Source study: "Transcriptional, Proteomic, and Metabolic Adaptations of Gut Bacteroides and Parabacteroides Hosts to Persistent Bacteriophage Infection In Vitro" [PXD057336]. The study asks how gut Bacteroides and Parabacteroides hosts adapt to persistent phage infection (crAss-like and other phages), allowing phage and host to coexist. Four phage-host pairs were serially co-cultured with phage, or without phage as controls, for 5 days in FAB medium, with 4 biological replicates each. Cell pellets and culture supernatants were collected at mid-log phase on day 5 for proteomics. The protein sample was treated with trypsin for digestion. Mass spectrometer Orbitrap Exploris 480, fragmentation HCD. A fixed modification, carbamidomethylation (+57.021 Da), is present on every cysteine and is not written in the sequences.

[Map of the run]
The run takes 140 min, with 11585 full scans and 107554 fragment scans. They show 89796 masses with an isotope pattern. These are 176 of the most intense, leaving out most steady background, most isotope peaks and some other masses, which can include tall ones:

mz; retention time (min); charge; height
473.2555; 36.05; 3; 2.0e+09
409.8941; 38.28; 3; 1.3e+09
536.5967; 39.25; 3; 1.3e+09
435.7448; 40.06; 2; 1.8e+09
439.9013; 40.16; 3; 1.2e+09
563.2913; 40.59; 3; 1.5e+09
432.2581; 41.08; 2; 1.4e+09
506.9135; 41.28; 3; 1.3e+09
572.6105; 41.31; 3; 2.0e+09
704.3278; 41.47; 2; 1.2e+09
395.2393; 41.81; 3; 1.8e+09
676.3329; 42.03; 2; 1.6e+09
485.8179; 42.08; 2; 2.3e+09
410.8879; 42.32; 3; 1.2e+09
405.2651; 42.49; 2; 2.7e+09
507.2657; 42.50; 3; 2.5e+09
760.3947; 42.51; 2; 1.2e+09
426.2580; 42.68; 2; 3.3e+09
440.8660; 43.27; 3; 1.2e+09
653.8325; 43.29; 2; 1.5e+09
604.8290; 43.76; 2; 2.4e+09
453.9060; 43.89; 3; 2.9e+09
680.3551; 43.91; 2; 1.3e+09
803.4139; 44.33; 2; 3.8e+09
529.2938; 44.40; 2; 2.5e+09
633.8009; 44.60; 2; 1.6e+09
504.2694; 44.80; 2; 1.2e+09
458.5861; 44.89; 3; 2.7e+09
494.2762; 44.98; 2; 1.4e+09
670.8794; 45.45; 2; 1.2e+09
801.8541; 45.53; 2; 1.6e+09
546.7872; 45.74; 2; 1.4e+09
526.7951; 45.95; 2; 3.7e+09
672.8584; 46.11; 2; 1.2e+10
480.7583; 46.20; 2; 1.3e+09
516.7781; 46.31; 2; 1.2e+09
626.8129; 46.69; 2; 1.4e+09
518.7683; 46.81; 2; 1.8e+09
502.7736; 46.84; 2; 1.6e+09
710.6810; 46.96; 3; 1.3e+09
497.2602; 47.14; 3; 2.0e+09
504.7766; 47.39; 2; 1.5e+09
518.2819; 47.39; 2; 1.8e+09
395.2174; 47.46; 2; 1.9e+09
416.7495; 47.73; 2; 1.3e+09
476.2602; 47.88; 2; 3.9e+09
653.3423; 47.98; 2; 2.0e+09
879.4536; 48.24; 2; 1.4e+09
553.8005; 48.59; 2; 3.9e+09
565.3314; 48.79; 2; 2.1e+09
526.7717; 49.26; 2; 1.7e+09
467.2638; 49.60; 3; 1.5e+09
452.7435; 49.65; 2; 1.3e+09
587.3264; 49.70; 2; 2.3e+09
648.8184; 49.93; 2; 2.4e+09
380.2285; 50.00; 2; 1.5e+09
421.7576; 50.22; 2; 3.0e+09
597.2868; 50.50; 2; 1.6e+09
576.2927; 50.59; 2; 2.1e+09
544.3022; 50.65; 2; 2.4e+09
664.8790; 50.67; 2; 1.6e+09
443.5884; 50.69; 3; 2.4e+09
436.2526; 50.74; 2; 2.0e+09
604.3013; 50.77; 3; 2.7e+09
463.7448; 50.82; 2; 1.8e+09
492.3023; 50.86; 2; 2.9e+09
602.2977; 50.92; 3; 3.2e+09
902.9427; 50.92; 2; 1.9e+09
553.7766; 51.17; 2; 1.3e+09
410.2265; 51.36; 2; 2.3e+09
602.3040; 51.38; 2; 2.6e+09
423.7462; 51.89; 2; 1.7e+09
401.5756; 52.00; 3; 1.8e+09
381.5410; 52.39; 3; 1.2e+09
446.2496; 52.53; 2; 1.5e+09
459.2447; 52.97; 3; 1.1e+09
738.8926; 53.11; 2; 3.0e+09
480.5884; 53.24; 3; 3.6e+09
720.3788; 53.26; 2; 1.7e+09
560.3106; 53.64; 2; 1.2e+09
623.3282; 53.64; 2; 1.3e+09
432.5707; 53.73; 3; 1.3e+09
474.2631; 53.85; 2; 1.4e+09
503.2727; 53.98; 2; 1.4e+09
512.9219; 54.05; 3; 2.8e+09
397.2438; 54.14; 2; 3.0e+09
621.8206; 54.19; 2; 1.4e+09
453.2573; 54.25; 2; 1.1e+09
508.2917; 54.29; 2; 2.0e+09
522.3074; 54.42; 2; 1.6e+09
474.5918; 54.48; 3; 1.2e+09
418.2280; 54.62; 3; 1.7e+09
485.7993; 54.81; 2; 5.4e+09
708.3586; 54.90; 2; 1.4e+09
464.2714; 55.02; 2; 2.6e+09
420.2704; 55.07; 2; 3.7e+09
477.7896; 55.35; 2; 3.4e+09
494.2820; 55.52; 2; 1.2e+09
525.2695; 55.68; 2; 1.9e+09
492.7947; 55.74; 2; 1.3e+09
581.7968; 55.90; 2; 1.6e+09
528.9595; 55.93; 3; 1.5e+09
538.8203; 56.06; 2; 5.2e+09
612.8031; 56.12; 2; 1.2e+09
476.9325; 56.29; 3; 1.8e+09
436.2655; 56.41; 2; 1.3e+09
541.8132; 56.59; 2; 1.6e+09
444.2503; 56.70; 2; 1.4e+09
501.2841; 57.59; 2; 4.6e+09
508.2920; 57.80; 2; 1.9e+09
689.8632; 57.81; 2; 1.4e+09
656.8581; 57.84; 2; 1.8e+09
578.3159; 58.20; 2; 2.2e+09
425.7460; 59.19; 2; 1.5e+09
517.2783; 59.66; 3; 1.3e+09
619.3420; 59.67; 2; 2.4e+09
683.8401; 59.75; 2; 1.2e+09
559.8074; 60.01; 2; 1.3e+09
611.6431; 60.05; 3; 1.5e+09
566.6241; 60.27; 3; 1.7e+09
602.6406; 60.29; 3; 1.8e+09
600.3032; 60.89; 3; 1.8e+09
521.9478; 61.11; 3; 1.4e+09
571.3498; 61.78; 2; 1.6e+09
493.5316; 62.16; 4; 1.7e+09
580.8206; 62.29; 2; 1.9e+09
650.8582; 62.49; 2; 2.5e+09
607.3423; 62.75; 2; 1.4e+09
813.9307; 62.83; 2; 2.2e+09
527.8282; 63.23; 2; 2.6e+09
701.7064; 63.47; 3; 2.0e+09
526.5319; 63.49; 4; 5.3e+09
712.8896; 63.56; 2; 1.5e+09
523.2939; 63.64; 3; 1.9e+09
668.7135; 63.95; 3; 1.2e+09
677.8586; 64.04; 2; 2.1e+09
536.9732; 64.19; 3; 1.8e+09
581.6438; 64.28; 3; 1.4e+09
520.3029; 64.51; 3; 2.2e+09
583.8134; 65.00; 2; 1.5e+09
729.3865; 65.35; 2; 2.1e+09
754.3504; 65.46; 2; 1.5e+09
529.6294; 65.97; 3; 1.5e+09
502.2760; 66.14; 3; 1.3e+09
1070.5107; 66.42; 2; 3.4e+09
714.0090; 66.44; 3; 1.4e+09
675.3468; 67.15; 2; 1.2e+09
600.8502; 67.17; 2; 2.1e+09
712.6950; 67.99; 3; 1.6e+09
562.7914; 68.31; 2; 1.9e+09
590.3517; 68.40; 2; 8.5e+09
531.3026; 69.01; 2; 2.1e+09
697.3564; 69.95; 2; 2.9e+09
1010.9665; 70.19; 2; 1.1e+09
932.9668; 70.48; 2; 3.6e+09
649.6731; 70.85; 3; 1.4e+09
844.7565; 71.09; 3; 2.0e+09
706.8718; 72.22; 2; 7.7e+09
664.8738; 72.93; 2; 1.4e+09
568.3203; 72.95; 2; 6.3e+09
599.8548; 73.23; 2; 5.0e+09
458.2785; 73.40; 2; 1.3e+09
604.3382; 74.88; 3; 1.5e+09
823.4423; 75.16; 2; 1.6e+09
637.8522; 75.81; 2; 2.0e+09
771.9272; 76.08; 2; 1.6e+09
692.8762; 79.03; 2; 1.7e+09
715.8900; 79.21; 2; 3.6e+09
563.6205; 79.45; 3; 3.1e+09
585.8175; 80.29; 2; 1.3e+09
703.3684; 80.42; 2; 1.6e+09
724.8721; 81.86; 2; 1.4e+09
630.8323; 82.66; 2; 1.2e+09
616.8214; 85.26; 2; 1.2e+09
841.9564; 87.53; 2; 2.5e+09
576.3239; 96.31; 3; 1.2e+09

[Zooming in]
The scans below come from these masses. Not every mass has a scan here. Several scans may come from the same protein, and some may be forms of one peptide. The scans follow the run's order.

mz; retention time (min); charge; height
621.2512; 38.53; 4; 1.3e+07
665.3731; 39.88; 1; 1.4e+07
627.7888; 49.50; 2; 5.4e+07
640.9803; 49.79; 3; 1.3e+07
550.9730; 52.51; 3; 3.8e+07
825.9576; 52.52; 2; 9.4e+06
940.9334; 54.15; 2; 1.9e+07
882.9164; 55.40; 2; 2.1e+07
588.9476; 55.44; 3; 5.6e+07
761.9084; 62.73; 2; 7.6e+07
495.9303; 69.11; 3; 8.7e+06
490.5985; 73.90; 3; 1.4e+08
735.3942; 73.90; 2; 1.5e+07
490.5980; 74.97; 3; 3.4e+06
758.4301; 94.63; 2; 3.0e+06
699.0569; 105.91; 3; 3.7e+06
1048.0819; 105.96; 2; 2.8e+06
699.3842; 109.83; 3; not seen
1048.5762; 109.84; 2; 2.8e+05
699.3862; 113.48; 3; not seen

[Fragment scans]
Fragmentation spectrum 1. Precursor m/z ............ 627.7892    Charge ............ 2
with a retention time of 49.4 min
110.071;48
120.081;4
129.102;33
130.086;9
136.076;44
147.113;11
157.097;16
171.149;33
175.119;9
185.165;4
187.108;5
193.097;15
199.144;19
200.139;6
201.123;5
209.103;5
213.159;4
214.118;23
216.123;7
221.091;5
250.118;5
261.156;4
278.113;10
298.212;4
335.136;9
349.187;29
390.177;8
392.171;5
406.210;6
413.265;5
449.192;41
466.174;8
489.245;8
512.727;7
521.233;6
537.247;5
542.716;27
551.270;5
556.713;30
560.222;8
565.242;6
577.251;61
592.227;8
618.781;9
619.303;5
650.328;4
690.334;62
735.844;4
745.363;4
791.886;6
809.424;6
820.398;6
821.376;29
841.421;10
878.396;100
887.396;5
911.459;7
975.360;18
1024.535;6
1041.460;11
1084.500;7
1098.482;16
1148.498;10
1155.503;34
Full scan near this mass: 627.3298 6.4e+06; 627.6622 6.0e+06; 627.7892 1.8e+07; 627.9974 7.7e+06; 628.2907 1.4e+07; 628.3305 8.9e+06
Fragment annotation: [(129.102, "a2"), (136.076, "imm(Y)"), (157.097, "b2"), (175.119, "y1"), (193.097, "int. GY-CO"), (214.118, "b3"), (221.091, "int. GY"), (278.113, "int. GGY"), (335.136, "int. GGYG"), (392.171, "y3"), (449.192, "y4"), (521.233, "y9++"), (537.247, "a6"), (560.222, "y5-NH3"), (565.242, "b6"), (577.251, "y5"), (618.781, "precursor-H2O++"), (690.334, "y6"), (821.376, "y7"), (878.396, "y8"), (1041.460, "y9"), (1098.482, "y10"), (1155.503, "y11")]
Top hit: VGGYGMIQGGCR [0.99]
Source protein: Acyl-ACP--UDP-N-acetylglucosamine O-acyltransferase (DWX27_08705, A0A412PA98, Bacteroides intestinalis)

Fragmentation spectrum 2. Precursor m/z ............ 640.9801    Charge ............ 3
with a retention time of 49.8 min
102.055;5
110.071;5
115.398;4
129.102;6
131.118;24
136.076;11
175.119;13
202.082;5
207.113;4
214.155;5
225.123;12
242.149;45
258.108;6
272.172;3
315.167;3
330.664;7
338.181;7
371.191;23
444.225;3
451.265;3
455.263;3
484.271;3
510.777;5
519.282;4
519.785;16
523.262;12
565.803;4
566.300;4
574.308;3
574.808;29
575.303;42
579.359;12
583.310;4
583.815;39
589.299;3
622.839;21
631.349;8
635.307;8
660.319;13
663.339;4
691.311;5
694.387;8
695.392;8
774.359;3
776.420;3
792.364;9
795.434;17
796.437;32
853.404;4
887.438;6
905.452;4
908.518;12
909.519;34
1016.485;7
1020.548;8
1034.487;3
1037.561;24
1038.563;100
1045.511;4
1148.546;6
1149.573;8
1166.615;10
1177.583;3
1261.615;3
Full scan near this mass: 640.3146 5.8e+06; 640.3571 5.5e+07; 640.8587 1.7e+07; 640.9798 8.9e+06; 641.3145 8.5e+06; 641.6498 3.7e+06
Fragment annotation: [(102.055, "imm(E)"), (110.071, "imm(H)"), (136.076, "imm(Y)"), (175.119, "y1"), (330.664, "y5++"), (338.181, "y2"), (444.225, "y7++"), (523.262, "y4"), (635.307, "precursor-NH3+++"), (660.319, "y5"), (691.311, "b6"), (774.359, "b7-H2O"), (792.364, "b7"), (887.438, "y7"), (905.452, "b8"), (1016.485, "y8"), (1034.487, "b9"), (1148.546, "b10"), (1261.615, "b11")]
Top hit: RGFSNETIENIHNAYR [0.99]
Source protein: Acyl-ACP--UDP-N-acetylglucosamine O-acyltransferase (DWX27_08705, A0A412PA98, Bacteroides intestinalis)
Likely interfering peptide: IQELTDKIYR, 2+, precursor 639.85. Ions: b2 242.149, b3 371.191, y3 451.265, y4 579.359, y5 694.387, y6 795.434, y7 908.518, y8 1037.561

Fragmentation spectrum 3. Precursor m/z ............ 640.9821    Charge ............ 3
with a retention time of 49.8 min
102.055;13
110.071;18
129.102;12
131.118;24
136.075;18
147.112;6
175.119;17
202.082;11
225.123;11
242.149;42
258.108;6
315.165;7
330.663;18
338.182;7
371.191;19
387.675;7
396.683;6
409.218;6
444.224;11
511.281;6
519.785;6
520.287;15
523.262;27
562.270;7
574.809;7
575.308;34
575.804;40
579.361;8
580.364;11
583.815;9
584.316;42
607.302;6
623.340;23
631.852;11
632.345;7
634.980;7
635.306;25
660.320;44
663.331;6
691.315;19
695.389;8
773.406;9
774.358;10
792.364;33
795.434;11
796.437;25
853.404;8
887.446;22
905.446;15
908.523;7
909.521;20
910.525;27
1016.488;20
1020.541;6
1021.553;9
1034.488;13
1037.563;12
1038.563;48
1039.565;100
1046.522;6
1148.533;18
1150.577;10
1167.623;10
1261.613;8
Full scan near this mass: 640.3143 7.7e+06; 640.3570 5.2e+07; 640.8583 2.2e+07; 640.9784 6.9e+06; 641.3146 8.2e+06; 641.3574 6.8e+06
Same precursor as scan 2 and at about the same time. Recurring here: scan 2's y1, y2, y4, y5, y5++, y7, y7++ and y8.
Fragment annotation: [(102.055, "imm(E)"), (110.071, "imm(H)"), (136.075, "imm(Y)"), (175.119, "y1"), (330.663, "y5++"), (338.182, "y2"), (387.675, "b7-H2O++"), (396.683, "b7++"), (409.218, "y3"), (444.224, "y7++"), (523.262, "y4"), (562.270, "b5"), (607.302, "y10-NH3++"), (634.980, "precursor-H2O+++"), (635.306, "precursor-NH3+++"), (660.320, "y5"), (691.315, "b6"), (773.406, "y6"), (774.358, "b7-H2O"), (792.364, "b7"), (887.446, "y7"), (905.446, "b8"), (1016.488, "y8"), (1034.488, "b9"), (1148.533, "b10"), (1261.613, "b11")]
Top hit: RGFSNETIENIHNAYR [0.99]
Source protein: Acyl-ACP--UDP-N-acetylglucosamine O-acyltransferase (DWX27_08705, A0A412PA98, Bacteroides intestinalis)
Likely interfering peptide: IQELTDKIYR, 2+, precursor 639.85. Ions: b2 242.149, b3 371.191, y4 579.361, y6 795.434, y7 908.523, y8 1037.563

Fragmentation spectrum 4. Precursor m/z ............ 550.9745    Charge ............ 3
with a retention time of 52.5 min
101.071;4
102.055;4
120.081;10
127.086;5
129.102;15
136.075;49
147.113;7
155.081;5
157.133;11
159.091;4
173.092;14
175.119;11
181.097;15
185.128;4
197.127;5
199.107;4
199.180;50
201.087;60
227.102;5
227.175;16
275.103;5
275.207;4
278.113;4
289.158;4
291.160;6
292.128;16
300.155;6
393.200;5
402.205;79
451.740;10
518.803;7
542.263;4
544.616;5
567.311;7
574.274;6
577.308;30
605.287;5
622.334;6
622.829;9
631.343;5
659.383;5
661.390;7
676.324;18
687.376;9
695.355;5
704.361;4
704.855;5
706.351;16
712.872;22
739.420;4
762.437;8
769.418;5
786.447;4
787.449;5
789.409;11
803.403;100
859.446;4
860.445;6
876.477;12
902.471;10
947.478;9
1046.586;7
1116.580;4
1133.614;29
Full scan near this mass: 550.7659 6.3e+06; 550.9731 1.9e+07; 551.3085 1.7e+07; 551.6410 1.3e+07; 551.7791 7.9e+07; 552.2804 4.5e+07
Fragment annotation: [(101.071, "imm(Q)"), (129.102, "y1-H2O"), (136.075, "imm(Y)"), (147.113, "y1"), (199.180, "a2"), (227.175, "b2"), (275.207, "y2"), (567.311, "y11++"), (622.334, "y12-H2O++"), (622.829, "y12-NH3++"), (631.343, "y12++"), (661.390, "y6"), (704.361, "y13-NH3++"), (712.872, "y13++"), (762.437, "y7"), (769.418, "y14++"), (859.446, "y8-NH3"), (876.477, "y8"), (1046.586, "y10"), (1116.580, "y11-NH3"), (1133.614, "y11")]
Top hit: IIYQSGLNTSDALKK [0.99]
Source protein: Acyl-ACP--UDP-N-acetylglucosamine O-acyltransferase (DWX27_08705, A0A412PA98, Bacteroides intestinalis)
Likely interfering peptide: AEVPEGTFPR, 2+, precursor 551.78. Ions: y1 175.119, b2 201.087, b3 300.155, y5 577.308, y6 706.351, y7 803.403, y8 902.471

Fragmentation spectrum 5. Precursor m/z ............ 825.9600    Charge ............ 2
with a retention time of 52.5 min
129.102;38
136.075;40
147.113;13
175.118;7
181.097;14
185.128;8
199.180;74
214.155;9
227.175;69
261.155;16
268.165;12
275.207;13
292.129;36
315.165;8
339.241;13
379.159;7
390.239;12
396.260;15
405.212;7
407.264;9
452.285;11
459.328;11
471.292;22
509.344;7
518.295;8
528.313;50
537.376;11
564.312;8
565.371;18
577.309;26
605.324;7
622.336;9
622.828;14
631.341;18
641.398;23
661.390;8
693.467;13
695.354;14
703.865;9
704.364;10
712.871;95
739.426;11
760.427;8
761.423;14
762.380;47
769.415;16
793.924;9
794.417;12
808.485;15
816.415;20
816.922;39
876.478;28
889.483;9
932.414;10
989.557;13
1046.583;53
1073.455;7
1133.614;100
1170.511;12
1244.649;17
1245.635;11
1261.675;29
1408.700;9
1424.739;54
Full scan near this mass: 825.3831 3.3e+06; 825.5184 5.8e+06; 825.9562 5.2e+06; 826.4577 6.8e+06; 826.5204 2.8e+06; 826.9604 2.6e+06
Same neutral mass as scan 4, in a different charge state and at about the same time. Shared peaks include scan 4's y2, y6, y8, y10, y11, y12++, y13++ and y14++.
Fragment annotation: [(129.102, "y1-H2O"), (136.075, "imm(Y)"), (147.113, "y1"), (185.128, "int. AL"), (199.180, "a2"), (227.175, "b2"), (275.207, "y2"), (292.129, "int. YQ"), (379.159, "int. YQS"), (390.239, "b3"), (459.328, "y4"), (518.295, "b4"), (605.324, "b5"), (622.336, "y12-H2O++"), (622.828, "y12-NH3++"), (631.341, "y12++"), (661.390, "y6"), (703.865, "y13-H2O++"), (704.364, "y13-NH3++"), (712.871, "y13++"), (769.415, "y14++"), (876.478, "y8"), (889.483, "b8"), (989.557, "y9"), (1046.583, "y10"), (1133.614, "y11"), (1244.649, "y12-NH3"), (1261.675, "y12"), (1424.739, "y13")]
Top hit: IIYQSGLNTSDALKK [0.99]
Source protein: Acyl-ACP--UDP-N-acetylglucosamine O-acyltransferase (DWX27_08705, A0A412PA98, Bacteroides intestinalis)
Likely interfering peptide: QIYDQLETGKVEAR, 2+, precursor 825.43. Ions: y1 175.118, b3 405.212, y7 760.427, y11 1245.635, y12 1408.700

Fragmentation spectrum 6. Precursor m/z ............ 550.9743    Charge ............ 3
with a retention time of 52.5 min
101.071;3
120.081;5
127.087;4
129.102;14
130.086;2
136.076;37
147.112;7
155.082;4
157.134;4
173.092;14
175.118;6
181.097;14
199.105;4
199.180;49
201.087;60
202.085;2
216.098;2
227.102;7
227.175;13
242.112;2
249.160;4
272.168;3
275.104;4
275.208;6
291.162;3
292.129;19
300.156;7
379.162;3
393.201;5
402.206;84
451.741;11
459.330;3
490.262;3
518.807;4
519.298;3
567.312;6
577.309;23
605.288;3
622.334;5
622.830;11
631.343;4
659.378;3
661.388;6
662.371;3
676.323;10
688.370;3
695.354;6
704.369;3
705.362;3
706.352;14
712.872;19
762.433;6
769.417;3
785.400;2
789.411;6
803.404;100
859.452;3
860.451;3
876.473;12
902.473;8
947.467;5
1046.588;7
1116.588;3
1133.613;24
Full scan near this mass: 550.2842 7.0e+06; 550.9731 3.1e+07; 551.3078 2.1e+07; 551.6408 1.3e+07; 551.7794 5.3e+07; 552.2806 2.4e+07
The same precursor as scan 4 and at about the same time. The peaks in common include that scan's y7, y8, y10, y11, y11++, y12++, y13++ and y14++.
Fragment annotation: [(101.071, "imm(Q)"), (129.102, "y1-H2O"), (130.086, "y1-NH3"), (136.076, "imm(Y)"), (147.112, "y1"), (199.180, "a2"), (227.175, "b2"), (275.208, "y2"), (379.162, "int. YQS"), (459.330, "y4"), (567.312, "y11++"), (622.334, "y12-H2O++"), (622.830, "y12-NH3++"), (631.343, "y12++"), (661.388, "y6"), (704.369, "y13-NH3++"), (712.872, "y13++"), (762.433, "y7"), (769.417, "y14++"), (859.452, "y8-NH3"), (860.451, "y8-NH3 M+1"), (876.473, "y8"), (1046.588, "y10"), (1116.588, "y11-NH3"), (1133.613, "y11")]
Top hit: IIYQSGLNTSDALKK [0.99]
Source protein: Acyl-ACP--UDP-N-acetylglucosamine O-acyltransferase (DWX27_08705, A0A412PA98, Bacteroides intestinalis)
Likely interfering peptide: AEVPEGTFPR, 2+, precursor 551.78. Ions: y1 175.118, b2 201.087, b3 300.156, y5 577.309, y6 706.352, y7 803.404, y8 902.473

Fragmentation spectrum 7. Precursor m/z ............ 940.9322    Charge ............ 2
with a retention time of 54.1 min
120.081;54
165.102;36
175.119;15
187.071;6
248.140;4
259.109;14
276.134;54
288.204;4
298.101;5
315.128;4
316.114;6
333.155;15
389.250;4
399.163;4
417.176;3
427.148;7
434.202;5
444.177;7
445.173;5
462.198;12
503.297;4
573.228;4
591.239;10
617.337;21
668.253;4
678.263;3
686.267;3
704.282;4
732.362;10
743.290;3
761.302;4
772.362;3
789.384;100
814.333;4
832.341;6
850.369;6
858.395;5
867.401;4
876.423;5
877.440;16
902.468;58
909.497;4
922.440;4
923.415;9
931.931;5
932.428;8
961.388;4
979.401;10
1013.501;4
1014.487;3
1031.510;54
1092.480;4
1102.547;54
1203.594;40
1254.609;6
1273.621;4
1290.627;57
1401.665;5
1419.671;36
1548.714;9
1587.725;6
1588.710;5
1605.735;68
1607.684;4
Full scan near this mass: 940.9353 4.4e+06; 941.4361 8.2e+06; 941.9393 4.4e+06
Fragment annotation: [(120.081, "imm(F)"), (175.119, "y1"), (187.071, "int. GE"), (248.140, "a2"), (259.109, "b2-NH3"), (276.134, "b2"), (288.204, "y2"), (298.101, "int. GEE-H2O"), (315.128, "int. QGE"), (316.114, "int. GEE"), (333.155, "b3"), (389.250, "y3"), (434.202, "a4"), (445.173, "b4-NH3"), (462.198, "b4"), (503.297, "y4"), (573.228, "b5-H2O"), (591.239, "b5"), (617.337, "y5"), (732.362, "y6"), (761.302, "b7-H2O"), (772.362, "y7-NH3"), (789.384, "y7"), (832.341, "b8-H2O"), (858.395, "y16-H2O++"), (867.401, "y16++"), (902.468, "y8"), (931.931, "precursor-H2O++"), (932.428, "precursor-NH3++"), (961.388, "b9-H2O"), (979.401, "b9"), (1013.501, "y9-H2O"), (1014.487, "y9-NH3"), (1031.510, "y9"), (1092.480, "b10"), (1102.547, "y10"), (1203.594, "y11"), (1290.627, "y12"), (1401.665, "y13-H2O"), (1419.671, "y13"), (1548.714, "y14"), (1587.725, "y15-H2O"), (1588.710, "y15-NH3"), (1605.735, "y15")]
Top hit: FQGEESTAEIGDNNTIR [0.99]
Source protein: Acyl-ACP--UDP-N-acetylglucosamine O-acyltransferase (DWX27_08705, A0A412PA98, Bacteroides intestinalis)

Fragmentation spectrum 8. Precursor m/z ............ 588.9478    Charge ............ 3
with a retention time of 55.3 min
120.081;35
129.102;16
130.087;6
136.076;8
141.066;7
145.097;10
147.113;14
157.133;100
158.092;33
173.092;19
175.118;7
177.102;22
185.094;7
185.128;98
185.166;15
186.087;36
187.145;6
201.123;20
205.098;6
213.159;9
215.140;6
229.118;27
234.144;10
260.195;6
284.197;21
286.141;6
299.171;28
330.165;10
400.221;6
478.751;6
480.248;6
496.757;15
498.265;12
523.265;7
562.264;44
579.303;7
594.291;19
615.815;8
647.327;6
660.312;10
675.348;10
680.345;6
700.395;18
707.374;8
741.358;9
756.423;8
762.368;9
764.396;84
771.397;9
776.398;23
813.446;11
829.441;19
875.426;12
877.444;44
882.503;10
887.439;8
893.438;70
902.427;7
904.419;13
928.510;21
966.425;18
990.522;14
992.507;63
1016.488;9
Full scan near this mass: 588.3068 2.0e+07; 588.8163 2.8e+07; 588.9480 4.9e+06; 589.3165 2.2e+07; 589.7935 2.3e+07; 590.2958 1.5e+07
Relative to scan 2, this peptide measures about 156.10 Da lighter. Shared peaks include that scan's y1, y4, y5, y7 and y8.
Fragment annotation: [(120.081, "imm(F)"), (136.076, "imm(Y)"), (158.092, "y1-NH3"), (175.118, "y1"), (177.102, "a2"), (205.098, "b2"), (523.265, "y4"), (615.815, "y10++"), (660.312, "y5"), (680.345, "y11++"), (887.439, "y7"), (1016.488, "y8")]
Top hit: GFSNETIENIHNAYR [0.90]
Source protein: Acyl-ACP--UDP-N-acetylglucosamine O-acyltransferase (DWX27_08705, A0A412PA98, Bacteroides intestinalis)
Likely interfering peptide: AIVEGINM[Oxidation]VSK, 2+, precursor 588.82. Ions: y1 147.113, b2 185.128, y2 234.144, b3 284.197, y4 480.248, y5 594.291, y6 707.374, y7 764.396, y8 893.438, y9 992.507

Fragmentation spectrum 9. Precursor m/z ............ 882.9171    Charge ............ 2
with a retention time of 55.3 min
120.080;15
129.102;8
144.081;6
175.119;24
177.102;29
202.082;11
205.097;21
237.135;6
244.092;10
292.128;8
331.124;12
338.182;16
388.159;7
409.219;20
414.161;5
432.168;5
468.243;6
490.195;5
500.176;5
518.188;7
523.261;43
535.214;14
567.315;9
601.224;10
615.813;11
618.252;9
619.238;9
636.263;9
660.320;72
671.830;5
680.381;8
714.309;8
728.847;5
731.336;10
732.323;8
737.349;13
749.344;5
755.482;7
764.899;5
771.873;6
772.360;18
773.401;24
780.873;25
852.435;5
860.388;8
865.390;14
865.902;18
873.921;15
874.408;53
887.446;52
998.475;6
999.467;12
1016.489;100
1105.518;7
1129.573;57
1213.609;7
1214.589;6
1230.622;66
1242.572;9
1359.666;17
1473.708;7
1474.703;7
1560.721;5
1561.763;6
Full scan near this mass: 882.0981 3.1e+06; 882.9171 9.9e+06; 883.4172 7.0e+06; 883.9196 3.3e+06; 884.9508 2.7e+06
The same neutral mass as scan 8, at another charge and at about the same time. Shared peaks include that scan's b2, y1, y4, y5, y7, y8 and y10++.
Fragment annotation: [(120.080, "imm(F)"), (175.119, "y1"), (177.102, "a2"), (202.082, "int. SN"), (205.097, "b2"), (244.092, "int. NE"), (292.128, "b3"), (331.124, "int. SNE"), (338.182, "y2"), (388.159, "b4-H2O"), (409.219, "y3"), (518.188, "b5-NH3"), (523.261, "y4"), (535.214, "b5"), (615.813, "y10++"), (618.252, "b6-H2O"), (619.238, "b6-NH3"), (636.263, "b6"), (660.320, "y5"), (728.847, "y12-NH3++"), (731.336, "b7-H2O"), (732.323, "b7-NH3"), (749.344, "b7"), (771.873, "y13-H2O++"), (772.360, "y13-NH3++"), (773.401, "y6"), (780.873, "y13++"), (874.408, "precursor-NH3++"), (887.446, "y7"), (998.475, "y8-H2O"), (999.467, "y8-NH3"), (1016.489, "y8"), (1105.518, "b10"), (1129.573, "y9"), (1230.622, "y10"), (1242.572, "b11"), (1359.666, "y11"), (1473.708, "y12"), (1474.703, "y12 M+1")]
Top hit: GFSNETIENIHNAYR [0.99]
Source protein: Acyl-ACP--UDP-N-acetylglucosamine O-acyltransferase (DWX27_08705, A0A412PA98, Bacteroides intestinalis)

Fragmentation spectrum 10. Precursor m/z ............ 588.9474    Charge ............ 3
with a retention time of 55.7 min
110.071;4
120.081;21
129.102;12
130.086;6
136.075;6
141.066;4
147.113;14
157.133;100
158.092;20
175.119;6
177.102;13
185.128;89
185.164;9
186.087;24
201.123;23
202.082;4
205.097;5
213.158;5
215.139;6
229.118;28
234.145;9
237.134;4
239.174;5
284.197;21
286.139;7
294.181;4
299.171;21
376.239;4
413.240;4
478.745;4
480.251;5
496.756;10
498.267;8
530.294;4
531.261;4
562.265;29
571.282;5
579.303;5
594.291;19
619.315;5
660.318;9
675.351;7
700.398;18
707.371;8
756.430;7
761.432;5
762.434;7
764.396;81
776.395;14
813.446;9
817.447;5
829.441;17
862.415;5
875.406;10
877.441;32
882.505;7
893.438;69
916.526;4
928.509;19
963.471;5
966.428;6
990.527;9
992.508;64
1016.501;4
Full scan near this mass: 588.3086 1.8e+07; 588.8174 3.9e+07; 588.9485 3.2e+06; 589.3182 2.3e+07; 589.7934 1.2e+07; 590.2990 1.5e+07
Same neutral mass as scan 9, at another charge and at about the same time. Shared peaks include that scan's b2, y1, y5 and y8.
Fragment annotation: [(110.071, "imm(H)"), (120.081, "imm(F)"), (136.075, "imm(Y)"), (158.092, "y1-NH3"), (175.119, "y1"), (177.102, "a2"), (205.097, "b2"), (660.318, "y5"), (1016.501, "y8")]
Top hit: GFSNETIENIHNAYR [0.90]
Source protein: Acyl-ACP--UDP-N-acetylglucosamine O-acyltransferase (DWX27_08705, A0A412PA98, Bacteroides intestinalis)
Likely interfering peptide: AIVEGINM[Oxidation]VSK, 2+, precursor 588.82. Ions: y1 147.113, b2 185.128, y2 234.145, b3 284.197, b4 413.240, y4 480.251, y5 594.291, y6 707.371, y7 764.396, y8 893.438, y9 992.508

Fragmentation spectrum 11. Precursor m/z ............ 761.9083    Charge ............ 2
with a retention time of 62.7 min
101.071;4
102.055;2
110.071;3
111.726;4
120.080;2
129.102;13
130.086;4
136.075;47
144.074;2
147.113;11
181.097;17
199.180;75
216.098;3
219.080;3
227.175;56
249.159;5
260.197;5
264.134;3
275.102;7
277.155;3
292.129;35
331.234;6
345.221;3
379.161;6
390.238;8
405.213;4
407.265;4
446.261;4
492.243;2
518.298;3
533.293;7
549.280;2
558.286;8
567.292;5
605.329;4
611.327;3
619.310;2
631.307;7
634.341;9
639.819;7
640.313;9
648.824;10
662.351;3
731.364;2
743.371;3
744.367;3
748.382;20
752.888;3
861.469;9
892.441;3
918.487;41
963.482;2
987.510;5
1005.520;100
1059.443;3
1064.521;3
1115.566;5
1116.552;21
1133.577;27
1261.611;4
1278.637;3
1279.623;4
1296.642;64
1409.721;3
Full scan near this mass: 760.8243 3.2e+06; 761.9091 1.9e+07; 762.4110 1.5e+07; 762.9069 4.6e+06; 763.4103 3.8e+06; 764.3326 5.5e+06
Relative to scan 6, this peptide measures about 128.10 Da lighter. Recurring here: that scan's b2 and y1. Moved by the same mass: scan 6's y4 to 331.234 (y3 here), y6 to 533.293 (y5 here), y7 to 634.341 (y6 here), y8 to 748.382 (y7 here), y10 to 918.487 (y9 here).
Fragment annotation: [(101.071, "imm(Q)"), (129.102, "y1-H2O"), (130.086, "y1-NH3"), (136.075, "imm(Y)"), (147.113, "y1"), (199.180, "a2"), (216.098, "int. QS"), (227.175, "b2"), (249.159, "int. IY-CO"), (260.197, "y2"), (264.134, "int. YQ-CO"), (277.155, "int. IY"), (292.129, "int. YQ"), (331.234, "y3"), (379.161, "int. YQS"), (390.238, "b3"), (405.213, "int. IYQ"), (446.261, "y4"), (492.243, "int. IYQS"), (518.298, "b4"), (533.293, "y5"), (558.286, "y11-H2O++"), (567.292, "y11++"), (605.329, "b5"), (634.341, "y6"), (639.819, "y12-H2O++"), (640.313, "y12-NH3++"), (648.824, "y12++"), (662.351, "b6"), (731.364, "y7-NH3"), (748.382, "y7"), (861.469, "y8"), (918.487, "y9"), (987.510, "y10-H2O"), (1005.520, "y10"), (1115.566, "y11-H2O"), (1116.552, "y11-NH3"), (1133.577, "y11"), (1278.637, "y12-H2O"), (1279.623, "y12-NH3"), (1296.642, "y12"), (1409.721, "y13")]
Top hit: IIYQSGLNTSDALK [0.99]
Source protein: Acyl-ACP--UDP-N-acetylglucosamine O-acyltransferase (DWX27_08705, A0A412PA98, Bacteroides intestinalis)

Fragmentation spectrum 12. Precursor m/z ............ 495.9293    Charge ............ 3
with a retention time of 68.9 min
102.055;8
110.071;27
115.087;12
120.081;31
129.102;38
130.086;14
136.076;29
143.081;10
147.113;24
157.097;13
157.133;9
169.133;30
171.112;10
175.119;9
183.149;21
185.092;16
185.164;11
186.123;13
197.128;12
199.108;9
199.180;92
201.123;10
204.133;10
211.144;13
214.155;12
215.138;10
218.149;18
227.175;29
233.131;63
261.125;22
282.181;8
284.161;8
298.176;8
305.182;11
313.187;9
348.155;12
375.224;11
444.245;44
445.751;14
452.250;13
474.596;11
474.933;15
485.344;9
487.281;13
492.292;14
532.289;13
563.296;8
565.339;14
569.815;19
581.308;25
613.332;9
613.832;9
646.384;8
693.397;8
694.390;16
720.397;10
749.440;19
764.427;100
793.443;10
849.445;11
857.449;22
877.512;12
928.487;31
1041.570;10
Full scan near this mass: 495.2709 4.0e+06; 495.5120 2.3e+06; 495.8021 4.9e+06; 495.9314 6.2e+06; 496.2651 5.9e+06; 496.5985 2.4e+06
Fragment annotation: [(102.055, "imm(E)"), (110.071, "imm(H)"), (129.102, "y1-H2O"), (130.086, "y1-NH3"), (136.076, "imm(Y)"), (147.113, "y1"), (197.128, "b2-CH4SO"), (201.123, "y2-NH3"), (218.149, "y2"), (233.131, "a2"), (261.125, "b2"), (282.181, "int. PLA"), (284.161, "b3-CH4SO"), (298.176, "int. ISP"), (348.155, "b3"), (444.245, "y4"), (474.596, "precursor-CH4SO+++"), (474.933, "precursor-CH4SO+++ M+1"), (563.296, "y5-H2O"), (569.815, "y10++"), (581.308, "y5"), (613.332, "y11++"), (613.832, "y11++ M+1"), (694.390, "y6"), (857.449, "y7"), (928.487, "y8"), (1041.570, "y9")]
Top hit: M[Oxidation]ISPLAYIHPEAK [0.99]
Source protein: Acyl-ACP--UDP-N-acetylglucosamine O-acyltransferase (DWX27_08705, A0A412PA98, Bacteroides intestinalis)
Likely interfering peptide: LIAQIFTGK, 2+, precursor 495.80. Ions: y2 204.133, b2 227.175, y3 305.182, y4 452.250, y7 764.427, y8 877.512

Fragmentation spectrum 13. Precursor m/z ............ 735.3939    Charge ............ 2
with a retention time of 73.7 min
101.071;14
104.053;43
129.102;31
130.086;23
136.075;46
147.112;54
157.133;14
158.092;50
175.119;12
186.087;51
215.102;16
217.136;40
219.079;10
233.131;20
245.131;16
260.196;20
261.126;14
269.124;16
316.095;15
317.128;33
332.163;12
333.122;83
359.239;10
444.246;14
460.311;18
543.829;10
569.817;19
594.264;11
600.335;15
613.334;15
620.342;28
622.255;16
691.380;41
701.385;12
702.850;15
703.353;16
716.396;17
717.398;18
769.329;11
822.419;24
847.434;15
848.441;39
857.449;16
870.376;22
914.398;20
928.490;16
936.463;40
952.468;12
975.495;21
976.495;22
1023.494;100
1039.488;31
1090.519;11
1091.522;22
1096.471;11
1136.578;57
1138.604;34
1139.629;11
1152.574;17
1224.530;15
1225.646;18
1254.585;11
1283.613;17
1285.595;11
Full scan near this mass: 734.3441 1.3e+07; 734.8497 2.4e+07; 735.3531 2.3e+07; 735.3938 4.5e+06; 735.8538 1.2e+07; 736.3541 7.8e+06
Against scan 12, this peptide measures about 15.99 Da lighter. The peaks in common include that scan's y1, y4, y7, y8 and y10++. Moved by the same mass: scan 12's b2 to 245.131, b3 to 332.163.
Fragment annotation: [(104.053, "imm(M)"), (129.102, "y1-H2O"), (130.086, "y1-NH3"), (136.075, "imm(Y)"), (147.112, "y1"), (217.136, "a2"), (245.131, "b2"), (332.163, "b3"), (444.246, "y4"), (569.817, "y10++"), (613.334, "b6"), (857.449, "y7"), (928.490, "y8"), (1138.604, "y10"), (1225.646, "y11")]
Top hit: MISPLAYIHPEAK [0.99]
Source protein: Acyl-ACP--UDP-N-acetylglucosamine O-acyltransferase (DWX27_08705, A0A412PA98, Bacteroides intestinalis)
Likely interfering peptide: NAM[Oxidation]LSNMACSLIK, 2+, precursor 734.85. Ions: b2 186.087, y2 260.196, b3 333.122, y4 460.311, y5 620.342, y6 691.380, y7 822.419, y8 936.463, y9 1023.494, y10 1136.578, y11 1283.613

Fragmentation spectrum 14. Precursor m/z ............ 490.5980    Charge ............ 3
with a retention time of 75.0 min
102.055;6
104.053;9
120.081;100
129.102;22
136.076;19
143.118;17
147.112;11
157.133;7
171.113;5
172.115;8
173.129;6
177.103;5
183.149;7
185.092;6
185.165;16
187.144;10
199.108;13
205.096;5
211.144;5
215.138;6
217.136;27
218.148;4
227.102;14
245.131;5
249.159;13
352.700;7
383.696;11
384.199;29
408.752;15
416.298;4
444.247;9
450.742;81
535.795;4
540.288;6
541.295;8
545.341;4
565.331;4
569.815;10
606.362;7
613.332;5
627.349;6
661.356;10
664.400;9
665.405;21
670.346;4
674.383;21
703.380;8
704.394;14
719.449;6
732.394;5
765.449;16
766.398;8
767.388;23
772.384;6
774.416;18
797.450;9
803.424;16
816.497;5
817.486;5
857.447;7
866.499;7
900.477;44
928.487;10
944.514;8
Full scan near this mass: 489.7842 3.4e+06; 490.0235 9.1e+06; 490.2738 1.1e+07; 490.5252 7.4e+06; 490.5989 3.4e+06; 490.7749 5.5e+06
The same neutral mass as scan 13, in a different charge state. Recurring here: scan 13's b2, b6, y1, y4, y7, y8 and y10++.
Fragment annotation: [(102.055, "imm(E)"), (104.053, "imm(M)"), (129.102, "y1-H2O"), (136.076, "imm(Y)"), (147.112, "y1"), (217.136, "a2"), (218.148, "y2"), (245.131, "b2"), (444.247, "y4"), (569.815, "y10++"), (613.332, "b6"), (661.356, "y12-NH3++"), (857.447, "y7"), (928.487, "y8")]
Top hit: MISPLAYIHPEAK [0.90]
Source protein: Acyl-ACP--UDP-N-acetylglucosamine O-acyltransferase (DWX27_08705, A0A412PA98, Bacteroides intestinalis)
Likely interfering peptide: FGGKLEAAIGIPEEELRK, 4+, precursor 490.02. Ions: b2 205.096, y3 416.298, y4 545.341, y5 674.383, b7 703.380, b8 774.416, y6 803.424, y7 900.477, b10 944.514

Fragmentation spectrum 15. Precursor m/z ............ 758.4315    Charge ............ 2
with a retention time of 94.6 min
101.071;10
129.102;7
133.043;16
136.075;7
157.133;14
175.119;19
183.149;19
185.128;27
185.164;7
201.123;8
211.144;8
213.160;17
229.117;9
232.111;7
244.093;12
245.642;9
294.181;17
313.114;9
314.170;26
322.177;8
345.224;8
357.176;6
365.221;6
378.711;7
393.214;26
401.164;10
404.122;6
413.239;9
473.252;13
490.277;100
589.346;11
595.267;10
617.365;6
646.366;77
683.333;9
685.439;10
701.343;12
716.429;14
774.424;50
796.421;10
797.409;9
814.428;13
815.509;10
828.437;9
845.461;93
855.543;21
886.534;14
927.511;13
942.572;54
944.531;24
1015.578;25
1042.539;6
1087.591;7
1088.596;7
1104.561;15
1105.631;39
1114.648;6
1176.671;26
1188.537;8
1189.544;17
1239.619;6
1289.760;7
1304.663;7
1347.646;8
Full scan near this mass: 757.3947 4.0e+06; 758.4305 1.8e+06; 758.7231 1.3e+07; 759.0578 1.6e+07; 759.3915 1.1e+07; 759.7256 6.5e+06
Fragment annotation: [(136.075, "imm(Y)"), (175.119, "y1"), (322.177, "b3-H2O"), (345.224, "y3"), (393.214, "b4-H2O"), (685.439, "y6"), (855.543, "y8"), (942.572, "y9"), (1088.596, "y10-NH3"), (1105.631, "y10"), (1176.671, "y11"), (1289.760, "y12")]
Top hit: EPIAYSGINIIGLR [0.99]
Source protein: Acyl-ACP--UDP-N-acetylglucosamine O-acyltransferase (DWX27_08705, A0A412PA98, Bacteroides intestinalis)
Likely interfering peptide: LAEVSNSIIDQCVAQGVPFAR, 3+, precursor 758.72. Ions: b2 185.128, b3 314.170, b4 413.239, y4 490.277, y5 589.346, y6 646.366, b7 701.343, y7 774.424, b8 814.428, y8 845.461, b9 927.511, y9 944.531, b10 1042.539, y10 1104.561, y12 1347.646

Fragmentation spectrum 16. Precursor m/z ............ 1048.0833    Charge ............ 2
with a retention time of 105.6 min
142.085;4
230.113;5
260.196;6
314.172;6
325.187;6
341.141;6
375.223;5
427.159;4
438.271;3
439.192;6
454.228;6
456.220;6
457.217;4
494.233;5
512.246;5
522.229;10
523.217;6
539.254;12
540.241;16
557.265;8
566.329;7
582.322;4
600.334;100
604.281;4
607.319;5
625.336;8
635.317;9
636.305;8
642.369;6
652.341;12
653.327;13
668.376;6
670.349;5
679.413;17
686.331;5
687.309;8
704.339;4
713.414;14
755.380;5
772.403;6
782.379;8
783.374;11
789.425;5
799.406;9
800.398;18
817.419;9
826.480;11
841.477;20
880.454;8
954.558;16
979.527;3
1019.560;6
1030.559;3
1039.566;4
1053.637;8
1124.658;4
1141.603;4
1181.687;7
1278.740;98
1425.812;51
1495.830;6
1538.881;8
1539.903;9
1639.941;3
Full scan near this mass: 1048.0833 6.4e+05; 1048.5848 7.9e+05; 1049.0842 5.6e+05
Fragment annotation: [(260.196, "y2"), (325.187, "int. PGAV"), (375.223, "y3"), (438.271, "int. PGAVI"), (439.192, "b5-NH3"), (454.228, "int. IPQD"), (456.220, "b5"), (539.254, "b6-H2O"), (540.241, "b6-NH3"), (557.265, "b6"), (582.322, "y5-H2O"), (600.334, "y5"), (652.341, "b7-H2O"), (653.327, "b7-NH3"), (670.349, "b7"), (713.414, "y6"), (789.425, "a8"), (799.406, "b8-H2O"), (800.398, "b8-NH3"), (817.419, "b8"), (841.477, "y8"), (954.558, "y9"), (1039.566, "precursor-NH3++"), (1053.637, "y10"), (1124.658, "y11"), (1141.603, "b12"), (1181.687, "y12"), (1278.740, "y13"), (1425.812, "y14"), (1495.830, "b16"), (1538.881, "y15"), (1639.941, "y16")]
Top hit: IGNGNTIFPGAVIGAIPQDLK [0.99]
Source protein: Acyl-ACP--UDP-N-acetylglucosamine O-acyltransferase (DWX27_08705, A0A412PA98, Bacteroides intestinalis)

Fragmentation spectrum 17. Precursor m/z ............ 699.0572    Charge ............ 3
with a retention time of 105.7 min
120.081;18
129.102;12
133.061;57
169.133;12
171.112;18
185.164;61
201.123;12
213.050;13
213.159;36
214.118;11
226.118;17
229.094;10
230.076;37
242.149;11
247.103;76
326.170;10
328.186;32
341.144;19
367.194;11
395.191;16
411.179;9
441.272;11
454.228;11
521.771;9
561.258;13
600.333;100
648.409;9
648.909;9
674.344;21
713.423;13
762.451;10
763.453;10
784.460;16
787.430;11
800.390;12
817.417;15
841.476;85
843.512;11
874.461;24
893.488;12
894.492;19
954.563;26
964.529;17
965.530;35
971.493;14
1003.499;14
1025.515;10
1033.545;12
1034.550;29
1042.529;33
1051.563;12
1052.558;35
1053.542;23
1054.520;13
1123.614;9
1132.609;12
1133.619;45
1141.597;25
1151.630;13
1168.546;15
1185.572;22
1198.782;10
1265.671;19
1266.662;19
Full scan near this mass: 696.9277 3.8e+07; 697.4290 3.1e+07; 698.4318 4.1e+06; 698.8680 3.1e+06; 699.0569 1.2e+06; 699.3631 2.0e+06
The same neutral mass as scan 16, in a different charge state and at about the same time. Recurring here: that scan's b8, b12, y5, y6, y8 and y9.
Fragment annotation: [(120.081, "imm(F)"), (129.102, "y1-H2O"), (171.112, "b2"), (226.118, "int. PGA"), (229.094, "int. GNG"), (242.149, "int. IGA"), (341.144, "int. PQD"), (454.228, "int. IPQD"), (600.333, "y5"), (713.423, "y6"), (784.460, "y7"), (800.390, "b8-NH3"), (817.417, "b8"), (841.476, "y8"), (954.563, "y9"), (971.493, "b10"), (1042.529, "b11"), (1141.597, "b12")]
Top hit: IGNGNTIFPGAVIGAIPQDLK [0.90]
Source protein: Acyl-ACP--UDP-N-acetylglucosamine O-acyltransferase (DWX27_08705, A0A412PA98, Bacteroides intestinalis)
Likely interfering peptide: VLDLIAHMASVNN, 2+, precursor 698.86. Ions: y1 133.061, b2 213.159, y2 247.103, b3 328.186, b4 441.272, b7 762.451, b8 893.488, b9 964.529, b10 1051.563

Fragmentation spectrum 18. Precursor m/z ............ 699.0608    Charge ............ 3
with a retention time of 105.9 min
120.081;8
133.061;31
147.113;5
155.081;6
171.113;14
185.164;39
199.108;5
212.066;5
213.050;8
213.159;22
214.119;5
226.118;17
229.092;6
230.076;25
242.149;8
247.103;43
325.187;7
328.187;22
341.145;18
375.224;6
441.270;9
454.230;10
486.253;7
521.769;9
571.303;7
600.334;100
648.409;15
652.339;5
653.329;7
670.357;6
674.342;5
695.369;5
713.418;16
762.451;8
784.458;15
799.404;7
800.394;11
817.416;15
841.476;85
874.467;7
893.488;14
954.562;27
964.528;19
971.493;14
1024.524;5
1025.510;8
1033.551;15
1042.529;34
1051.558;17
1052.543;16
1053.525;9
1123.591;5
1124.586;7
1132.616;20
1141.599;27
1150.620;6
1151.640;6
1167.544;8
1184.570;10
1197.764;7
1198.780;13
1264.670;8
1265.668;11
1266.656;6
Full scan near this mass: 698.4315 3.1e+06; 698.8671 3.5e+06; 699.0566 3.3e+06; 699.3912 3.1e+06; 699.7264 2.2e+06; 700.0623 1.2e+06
Same neutral mass as scan 16, at another charge and at about the same time. Recurring here: that scan's b7, b8, b12, y3, y5, y6, y8 and y9.
Fragment annotation: [(120.081, "imm(F)"), (147.113, "y1"), (155.081, "int. PG"), (171.113, "b2"), (226.118, "int. PQ"), (229.092, "int. GNG"), (242.149, "int. IGA"), (325.187, "int. PGAV"), (341.145, "int. PQD"), (375.224, "y3"), (454.230, "int. IPQD"), (486.253, "y4-NH3"), (600.334, "y5"), (652.339, "b7-H2O"), (653.329, "b7-NH3"), (670.357, "b7"), (713.418, "y6"), (784.458, "y7"), (799.404, "b8-H2O"), (800.394, "b8-NH3"), (817.416, "b8"), (841.476, "y8"), (954.562, "y9"), (971.493, "b10"), (1024.524, "b11-H2O"), (1025.510, "b11-NH3"), (1042.529, "b11"), (1123.591, "b12-H2O"), (1124.586, "b12-H2O M+1"), (1141.599, "b12")]
Top hit: IGNGNTIFPGAVIGAIPQDLK [0.90]
Source protein: Acyl-ACP--UDP-N-acetylglucosamine O-acyltransferase (DWX27_08705, A0A412PA98, Bacteroides intestinalis)
Likely interfering peptide: VLDLIAHMASVNN, 2+, precursor 698.86. Ions: y1 133.061, b2 213.159, y2 247.103, b3 328.187, b4 441.270, b7 762.451, b8 893.488, b9 964.528, b10 1051.558, b11 1150.620, y11 1184.570, b12 1264.670

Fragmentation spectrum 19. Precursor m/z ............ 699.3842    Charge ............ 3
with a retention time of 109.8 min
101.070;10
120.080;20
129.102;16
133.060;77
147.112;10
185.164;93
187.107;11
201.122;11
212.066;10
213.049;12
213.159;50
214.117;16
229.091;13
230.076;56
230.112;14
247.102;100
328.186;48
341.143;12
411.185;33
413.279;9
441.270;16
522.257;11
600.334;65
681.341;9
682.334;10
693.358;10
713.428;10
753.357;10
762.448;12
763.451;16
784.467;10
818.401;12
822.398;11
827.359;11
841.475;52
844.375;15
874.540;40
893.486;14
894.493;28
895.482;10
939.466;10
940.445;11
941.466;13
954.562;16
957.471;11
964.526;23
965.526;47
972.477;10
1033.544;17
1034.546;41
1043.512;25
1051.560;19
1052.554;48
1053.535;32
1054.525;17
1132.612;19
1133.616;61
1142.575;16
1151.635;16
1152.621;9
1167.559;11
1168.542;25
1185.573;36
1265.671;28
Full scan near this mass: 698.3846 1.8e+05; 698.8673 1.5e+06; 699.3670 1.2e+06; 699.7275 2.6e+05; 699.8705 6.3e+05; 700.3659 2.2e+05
Relative to scan 18, the neutral mass is about 0.97 Da heavier. Shared peaks include scan 18's y1, y5, y8 and y9. Moved by the same mass: that scan's b8 to 818.401, b10 to 972.477, b11 to 1043.512, b12 to 1142.575.
Fragment annotation: [(101.070, "imm(Q)"), (120.080, "imm(F)"), (129.102, "y1-H2O"), (147.112, "y1"), (600.334, "y5"), (818.401, "b8"), (841.475, "y8"), (954.562, "y9"), (972.477, "b10"), (1043.512, "b11"), (1142.575, "b12")]
Top hit: IGN[Deamidated]GNTIFPGAVIGAIPQDLK [0.65]; or IGNGN[Deamidated]TIFPGAVIGAIPQDLK [0.25]
Source protein: Acyl-ACP--UDP-N-acetylglucosamine O-acyltransferase (DWX27_08705, A0A412PA98, Bacteroides intestinalis)

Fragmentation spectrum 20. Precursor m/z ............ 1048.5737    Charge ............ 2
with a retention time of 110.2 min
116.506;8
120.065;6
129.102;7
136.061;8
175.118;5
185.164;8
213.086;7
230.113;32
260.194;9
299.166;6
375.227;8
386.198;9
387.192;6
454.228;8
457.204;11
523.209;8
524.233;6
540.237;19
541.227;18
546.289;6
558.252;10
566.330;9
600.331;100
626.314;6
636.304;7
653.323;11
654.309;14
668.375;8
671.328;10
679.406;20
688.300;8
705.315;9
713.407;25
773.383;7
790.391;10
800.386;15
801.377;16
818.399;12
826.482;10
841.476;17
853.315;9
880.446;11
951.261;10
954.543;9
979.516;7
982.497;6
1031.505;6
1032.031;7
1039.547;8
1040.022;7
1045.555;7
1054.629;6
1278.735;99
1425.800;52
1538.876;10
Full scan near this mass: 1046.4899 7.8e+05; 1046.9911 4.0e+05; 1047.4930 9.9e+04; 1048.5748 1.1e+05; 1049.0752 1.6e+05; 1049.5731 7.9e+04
Compared with scan 18, this peptide measures about 0.97 Da heavier. Recurring here: that scan's y3, y5, y6, y8 and y9. Shifted by that mass: scan 18's b7 to 671.328, b8 to 818.399.
Fragment annotation: [(129.102, "y1-H2O"), (260.194, "y2"), (375.227, "y3"), (386.198, "int. GNTI"), (454.228, "int. IPQD"), (457.204, "b5"), (540.237, "b6-H2O"), (541.227, "b6-NH3"), (558.252, "b6"), (600.331, "y5"), (653.323, "b7-H2O"), (654.309, "b7-NH3"), (671.328, "b7"), (713.407, "y6"), (800.386, "b8-H2O"), (801.377, "b8-NH3"), (818.399, "b8"), (841.476, "y8"), (954.543, "y9"), (1039.547, "precursor-H2O++"), (1278.735, "y13"), (1425.800, "y14"), (1538.876, "y15")]
Top hit: IGN[Deamidated]GNTIFPGAVIGAIPQDLK [0.90]
Source protein: Acyl-ACP--UDP-N-acetylglucosamine O-acyltransferase (DWX27_08705, A0A412PA98, Bacteroides intestinalis)

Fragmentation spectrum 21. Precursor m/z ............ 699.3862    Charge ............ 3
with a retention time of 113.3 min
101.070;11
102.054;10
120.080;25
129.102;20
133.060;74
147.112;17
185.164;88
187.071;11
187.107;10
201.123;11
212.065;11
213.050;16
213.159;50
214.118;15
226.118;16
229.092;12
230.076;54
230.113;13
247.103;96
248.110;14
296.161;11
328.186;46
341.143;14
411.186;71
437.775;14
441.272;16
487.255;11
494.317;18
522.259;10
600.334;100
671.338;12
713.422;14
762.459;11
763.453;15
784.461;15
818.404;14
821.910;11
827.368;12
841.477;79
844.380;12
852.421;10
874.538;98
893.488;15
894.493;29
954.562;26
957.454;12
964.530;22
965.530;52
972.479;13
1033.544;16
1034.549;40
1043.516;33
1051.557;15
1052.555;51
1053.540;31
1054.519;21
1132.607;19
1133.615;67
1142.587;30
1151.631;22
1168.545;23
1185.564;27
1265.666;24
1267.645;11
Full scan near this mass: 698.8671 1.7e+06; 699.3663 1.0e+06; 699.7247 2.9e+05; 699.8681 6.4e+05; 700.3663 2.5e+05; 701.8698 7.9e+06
The same neutral mass as scan 20, in a different charge state, but 3 min later. The peaks in common include that scan's b7, b8, y5, y6, y8 and y9.
Fragment annotation: [(101.070, "imm(Q)"), (120.080, "imm(F)"), (129.102, "y1-H2O"), (147.112, "y1"), (226.118, "int. PGA"), (230.076, "int. GN[Deamidated]G"), (341.143, "int. PQD"), (600.334, "y5"), (671.338, "b7"), (713.422, "y6"), (784.461, "y7"), (818.404, "b8"), (841.477, "y8"), (954.562, "y9"), (972.479, "b10"), (1043.516, "b11"), (1142.587, "b12")]
Top hit: IGN[Deamidated]GNTIFPGAVIGAIPQDLK [0.65]; or IGNGN[Deamidated]TIFPGAVIGAIPQDLK [0.25]
Source protein: Acyl-ACP--UDP-N-acetylglucosamine O-acyltransferase (DWX27_08705, A0A412PA98, Bacteroides intestinalis)

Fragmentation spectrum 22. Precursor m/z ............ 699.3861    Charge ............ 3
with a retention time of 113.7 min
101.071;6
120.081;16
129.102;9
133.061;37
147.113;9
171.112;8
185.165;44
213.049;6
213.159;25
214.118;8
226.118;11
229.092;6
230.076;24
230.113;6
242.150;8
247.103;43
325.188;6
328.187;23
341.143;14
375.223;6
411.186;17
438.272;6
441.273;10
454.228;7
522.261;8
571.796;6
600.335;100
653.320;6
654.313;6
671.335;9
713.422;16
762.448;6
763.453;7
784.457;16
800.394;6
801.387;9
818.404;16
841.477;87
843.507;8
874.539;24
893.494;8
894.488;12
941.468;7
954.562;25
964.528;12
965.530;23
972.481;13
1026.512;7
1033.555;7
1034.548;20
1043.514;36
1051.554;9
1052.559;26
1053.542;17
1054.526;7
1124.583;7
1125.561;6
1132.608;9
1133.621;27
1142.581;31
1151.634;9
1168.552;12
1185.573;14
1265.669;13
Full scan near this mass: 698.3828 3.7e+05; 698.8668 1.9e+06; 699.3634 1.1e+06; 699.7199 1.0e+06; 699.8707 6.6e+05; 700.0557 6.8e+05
Same neutral mass as scan 20, at another charge, but 3 min later. The peaks in common include that scan's b7, b8, y3, y5, y6, y8 and y9.
Fragment annotation: [(101.071, "imm(Q)"), (120.081, "imm(F)"), (129.102, "y1-H2O"), (147.113, "y1"), (171.112, "b2"), (185.165, "int. VI-CO"), (213.159, "int. VI"), (226.118, "int. PQ"), (230.076, "int. GN[Deamidated]G"), (242.150, "int. IGA"), (325.188, "int. PGAV"), (341.143, "int. PQD"), (375.223, "y3"), (438.272, "int. PGAVI"), (454.228, "int. IPQD"), (600.335, "y5"), (653.320, "b7-H2O"), (654.313, "b7-NH3"), (671.335, "b7"), (713.422, "y6"), (784.457, "y7"), (800.394, "b8-H2O"), (818.404, "b8"), (841.477, "y8"), (954.562, "y9"), (972.481, "b10"), (1043.514, "b11"), (1124.583, "b12-H2O"), (1125.561, "b12-NH3"), (1142.581, "b12")]
Top hit: IGN[Deamidated]GNTIFPGAVIGAIPQDLK [0.70]; or IGNGN[Deamidated]TIFPGAVIGAIPQDLK [0.20]
Source protein: Acyl-ACP--UDP-N-acetylglucosamine O-acyltransferase (DWX27_08705, A0A412PA98, Bacteroides intestinalis)

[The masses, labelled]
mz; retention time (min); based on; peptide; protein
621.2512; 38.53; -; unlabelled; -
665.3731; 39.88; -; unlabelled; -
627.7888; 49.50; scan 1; VGGYGMIQGGCR; Acyl-ACP--UDP-N-acetylglucosamine O-acyltransferase (A0A412PA98)
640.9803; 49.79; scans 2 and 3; RGFSNETIENIHNAYR; Acyl-ACP--UDP-N-acetylglucosamine O-acyltransferase (A0A412PA98)
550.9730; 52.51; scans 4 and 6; IIYQSGLNTSDALKK; Acyl-ACP--UDP-N-acetylglucosamine O-acyltransferase (A0A412PA98)
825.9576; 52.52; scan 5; IIYQSGLNTSDALKK; Acyl-ACP--UDP-N-acetylglucosamine O-acyltransferase (A0A412PA98)
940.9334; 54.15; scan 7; FQGEESTAEIGDNNTIR; Acyl-ACP--UDP-N-acetylglucosamine O-acyltransferase (A0A412PA98)
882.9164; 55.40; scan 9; GFSNETIENIHNAYR; Acyl-ACP--UDP-N-acetylglucosamine O-acyltransferase (A0A412PA98)
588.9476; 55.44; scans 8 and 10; GFSNETIENIHNAYR; Acyl-ACP--UDP-N-acetylglucosamine O-acyltransferase (A0A412PA98)
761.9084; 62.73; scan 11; IIYQSGLNTSDALK; Acyl-ACP--UDP-N-acetylglucosamine O-acyltransferase (A0A412PA98)
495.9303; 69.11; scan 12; M[Oxidation]ISPLAYIHPEAK; Acyl-ACP--UDP-N-acetylglucosamine O-acyltransferase (A0A412PA98)
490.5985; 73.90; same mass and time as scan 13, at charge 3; MISPLAYIHPEAK; Acyl-ACP--UDP-N-acetylglucosamine O-acyltransferase (A0A412PA98)
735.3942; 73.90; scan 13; MISPLAYIHPEAK; Acyl-ACP--UDP-N-acetylglucosamine O-acyltransferase (A0A412PA98)
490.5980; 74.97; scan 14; MISPLAYIHPEAK; Acyl-ACP--UDP-N-acetylglucosamine O-acyltransferase (A0A412PA98)
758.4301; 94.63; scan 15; EPIAYSGINIIGLR; Acyl-ACP--UDP-N-acetylglucosamine O-acyltransferase (A0A412PA98)
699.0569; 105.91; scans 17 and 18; IGNGNTIFPGAVIGAIPQDLK; Acyl-ACP--UDP-N-acetylglucosamine O-acyltransferase (A0A412PA98)
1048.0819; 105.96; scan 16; IGNGNTIFPGAVIGAIPQDLK; Acyl-ACP--UDP-N-acetylglucosamine O-acyltransferase (A0A412PA98)
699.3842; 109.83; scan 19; IGN[Deamidated]GNTIFPGAVIGAIPQDLK (site uncertain); Acyl-ACP--UDP-N-acetylglucosamine O-acyltransferase (A0A412PA98)
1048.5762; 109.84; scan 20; IGN[Deamidated]GNTIFPGAVIGAIPQDLK; Acyl-ACP--UDP-N-acetylglucosamine O-acyltransferase (A0A412PA98)
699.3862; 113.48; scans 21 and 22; IGN[Deamidated]GNTIFPGAVIGAIPQDLK (site uncertain); Acyl-ACP--UDP-N-acetylglucosamine O-acyltransferase (A0A412PA98)

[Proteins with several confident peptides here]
- Scans 1, 2, 3, 4, 5, 6, 7, 8, 9, 10, 11, 12, 13, 14, 15, 16, 17, 18, 19, 20, 21 and 22: 9 peptides of Acyl-ACP--UDP-N-acetylglucosamine O-acyltransferase (DWX27_08705, A0A412PA98, Bacteroides intestinalis). These scans cover residues 1-13, 50-87, 158-169, 183-196 and 198-228 of its 255 residues.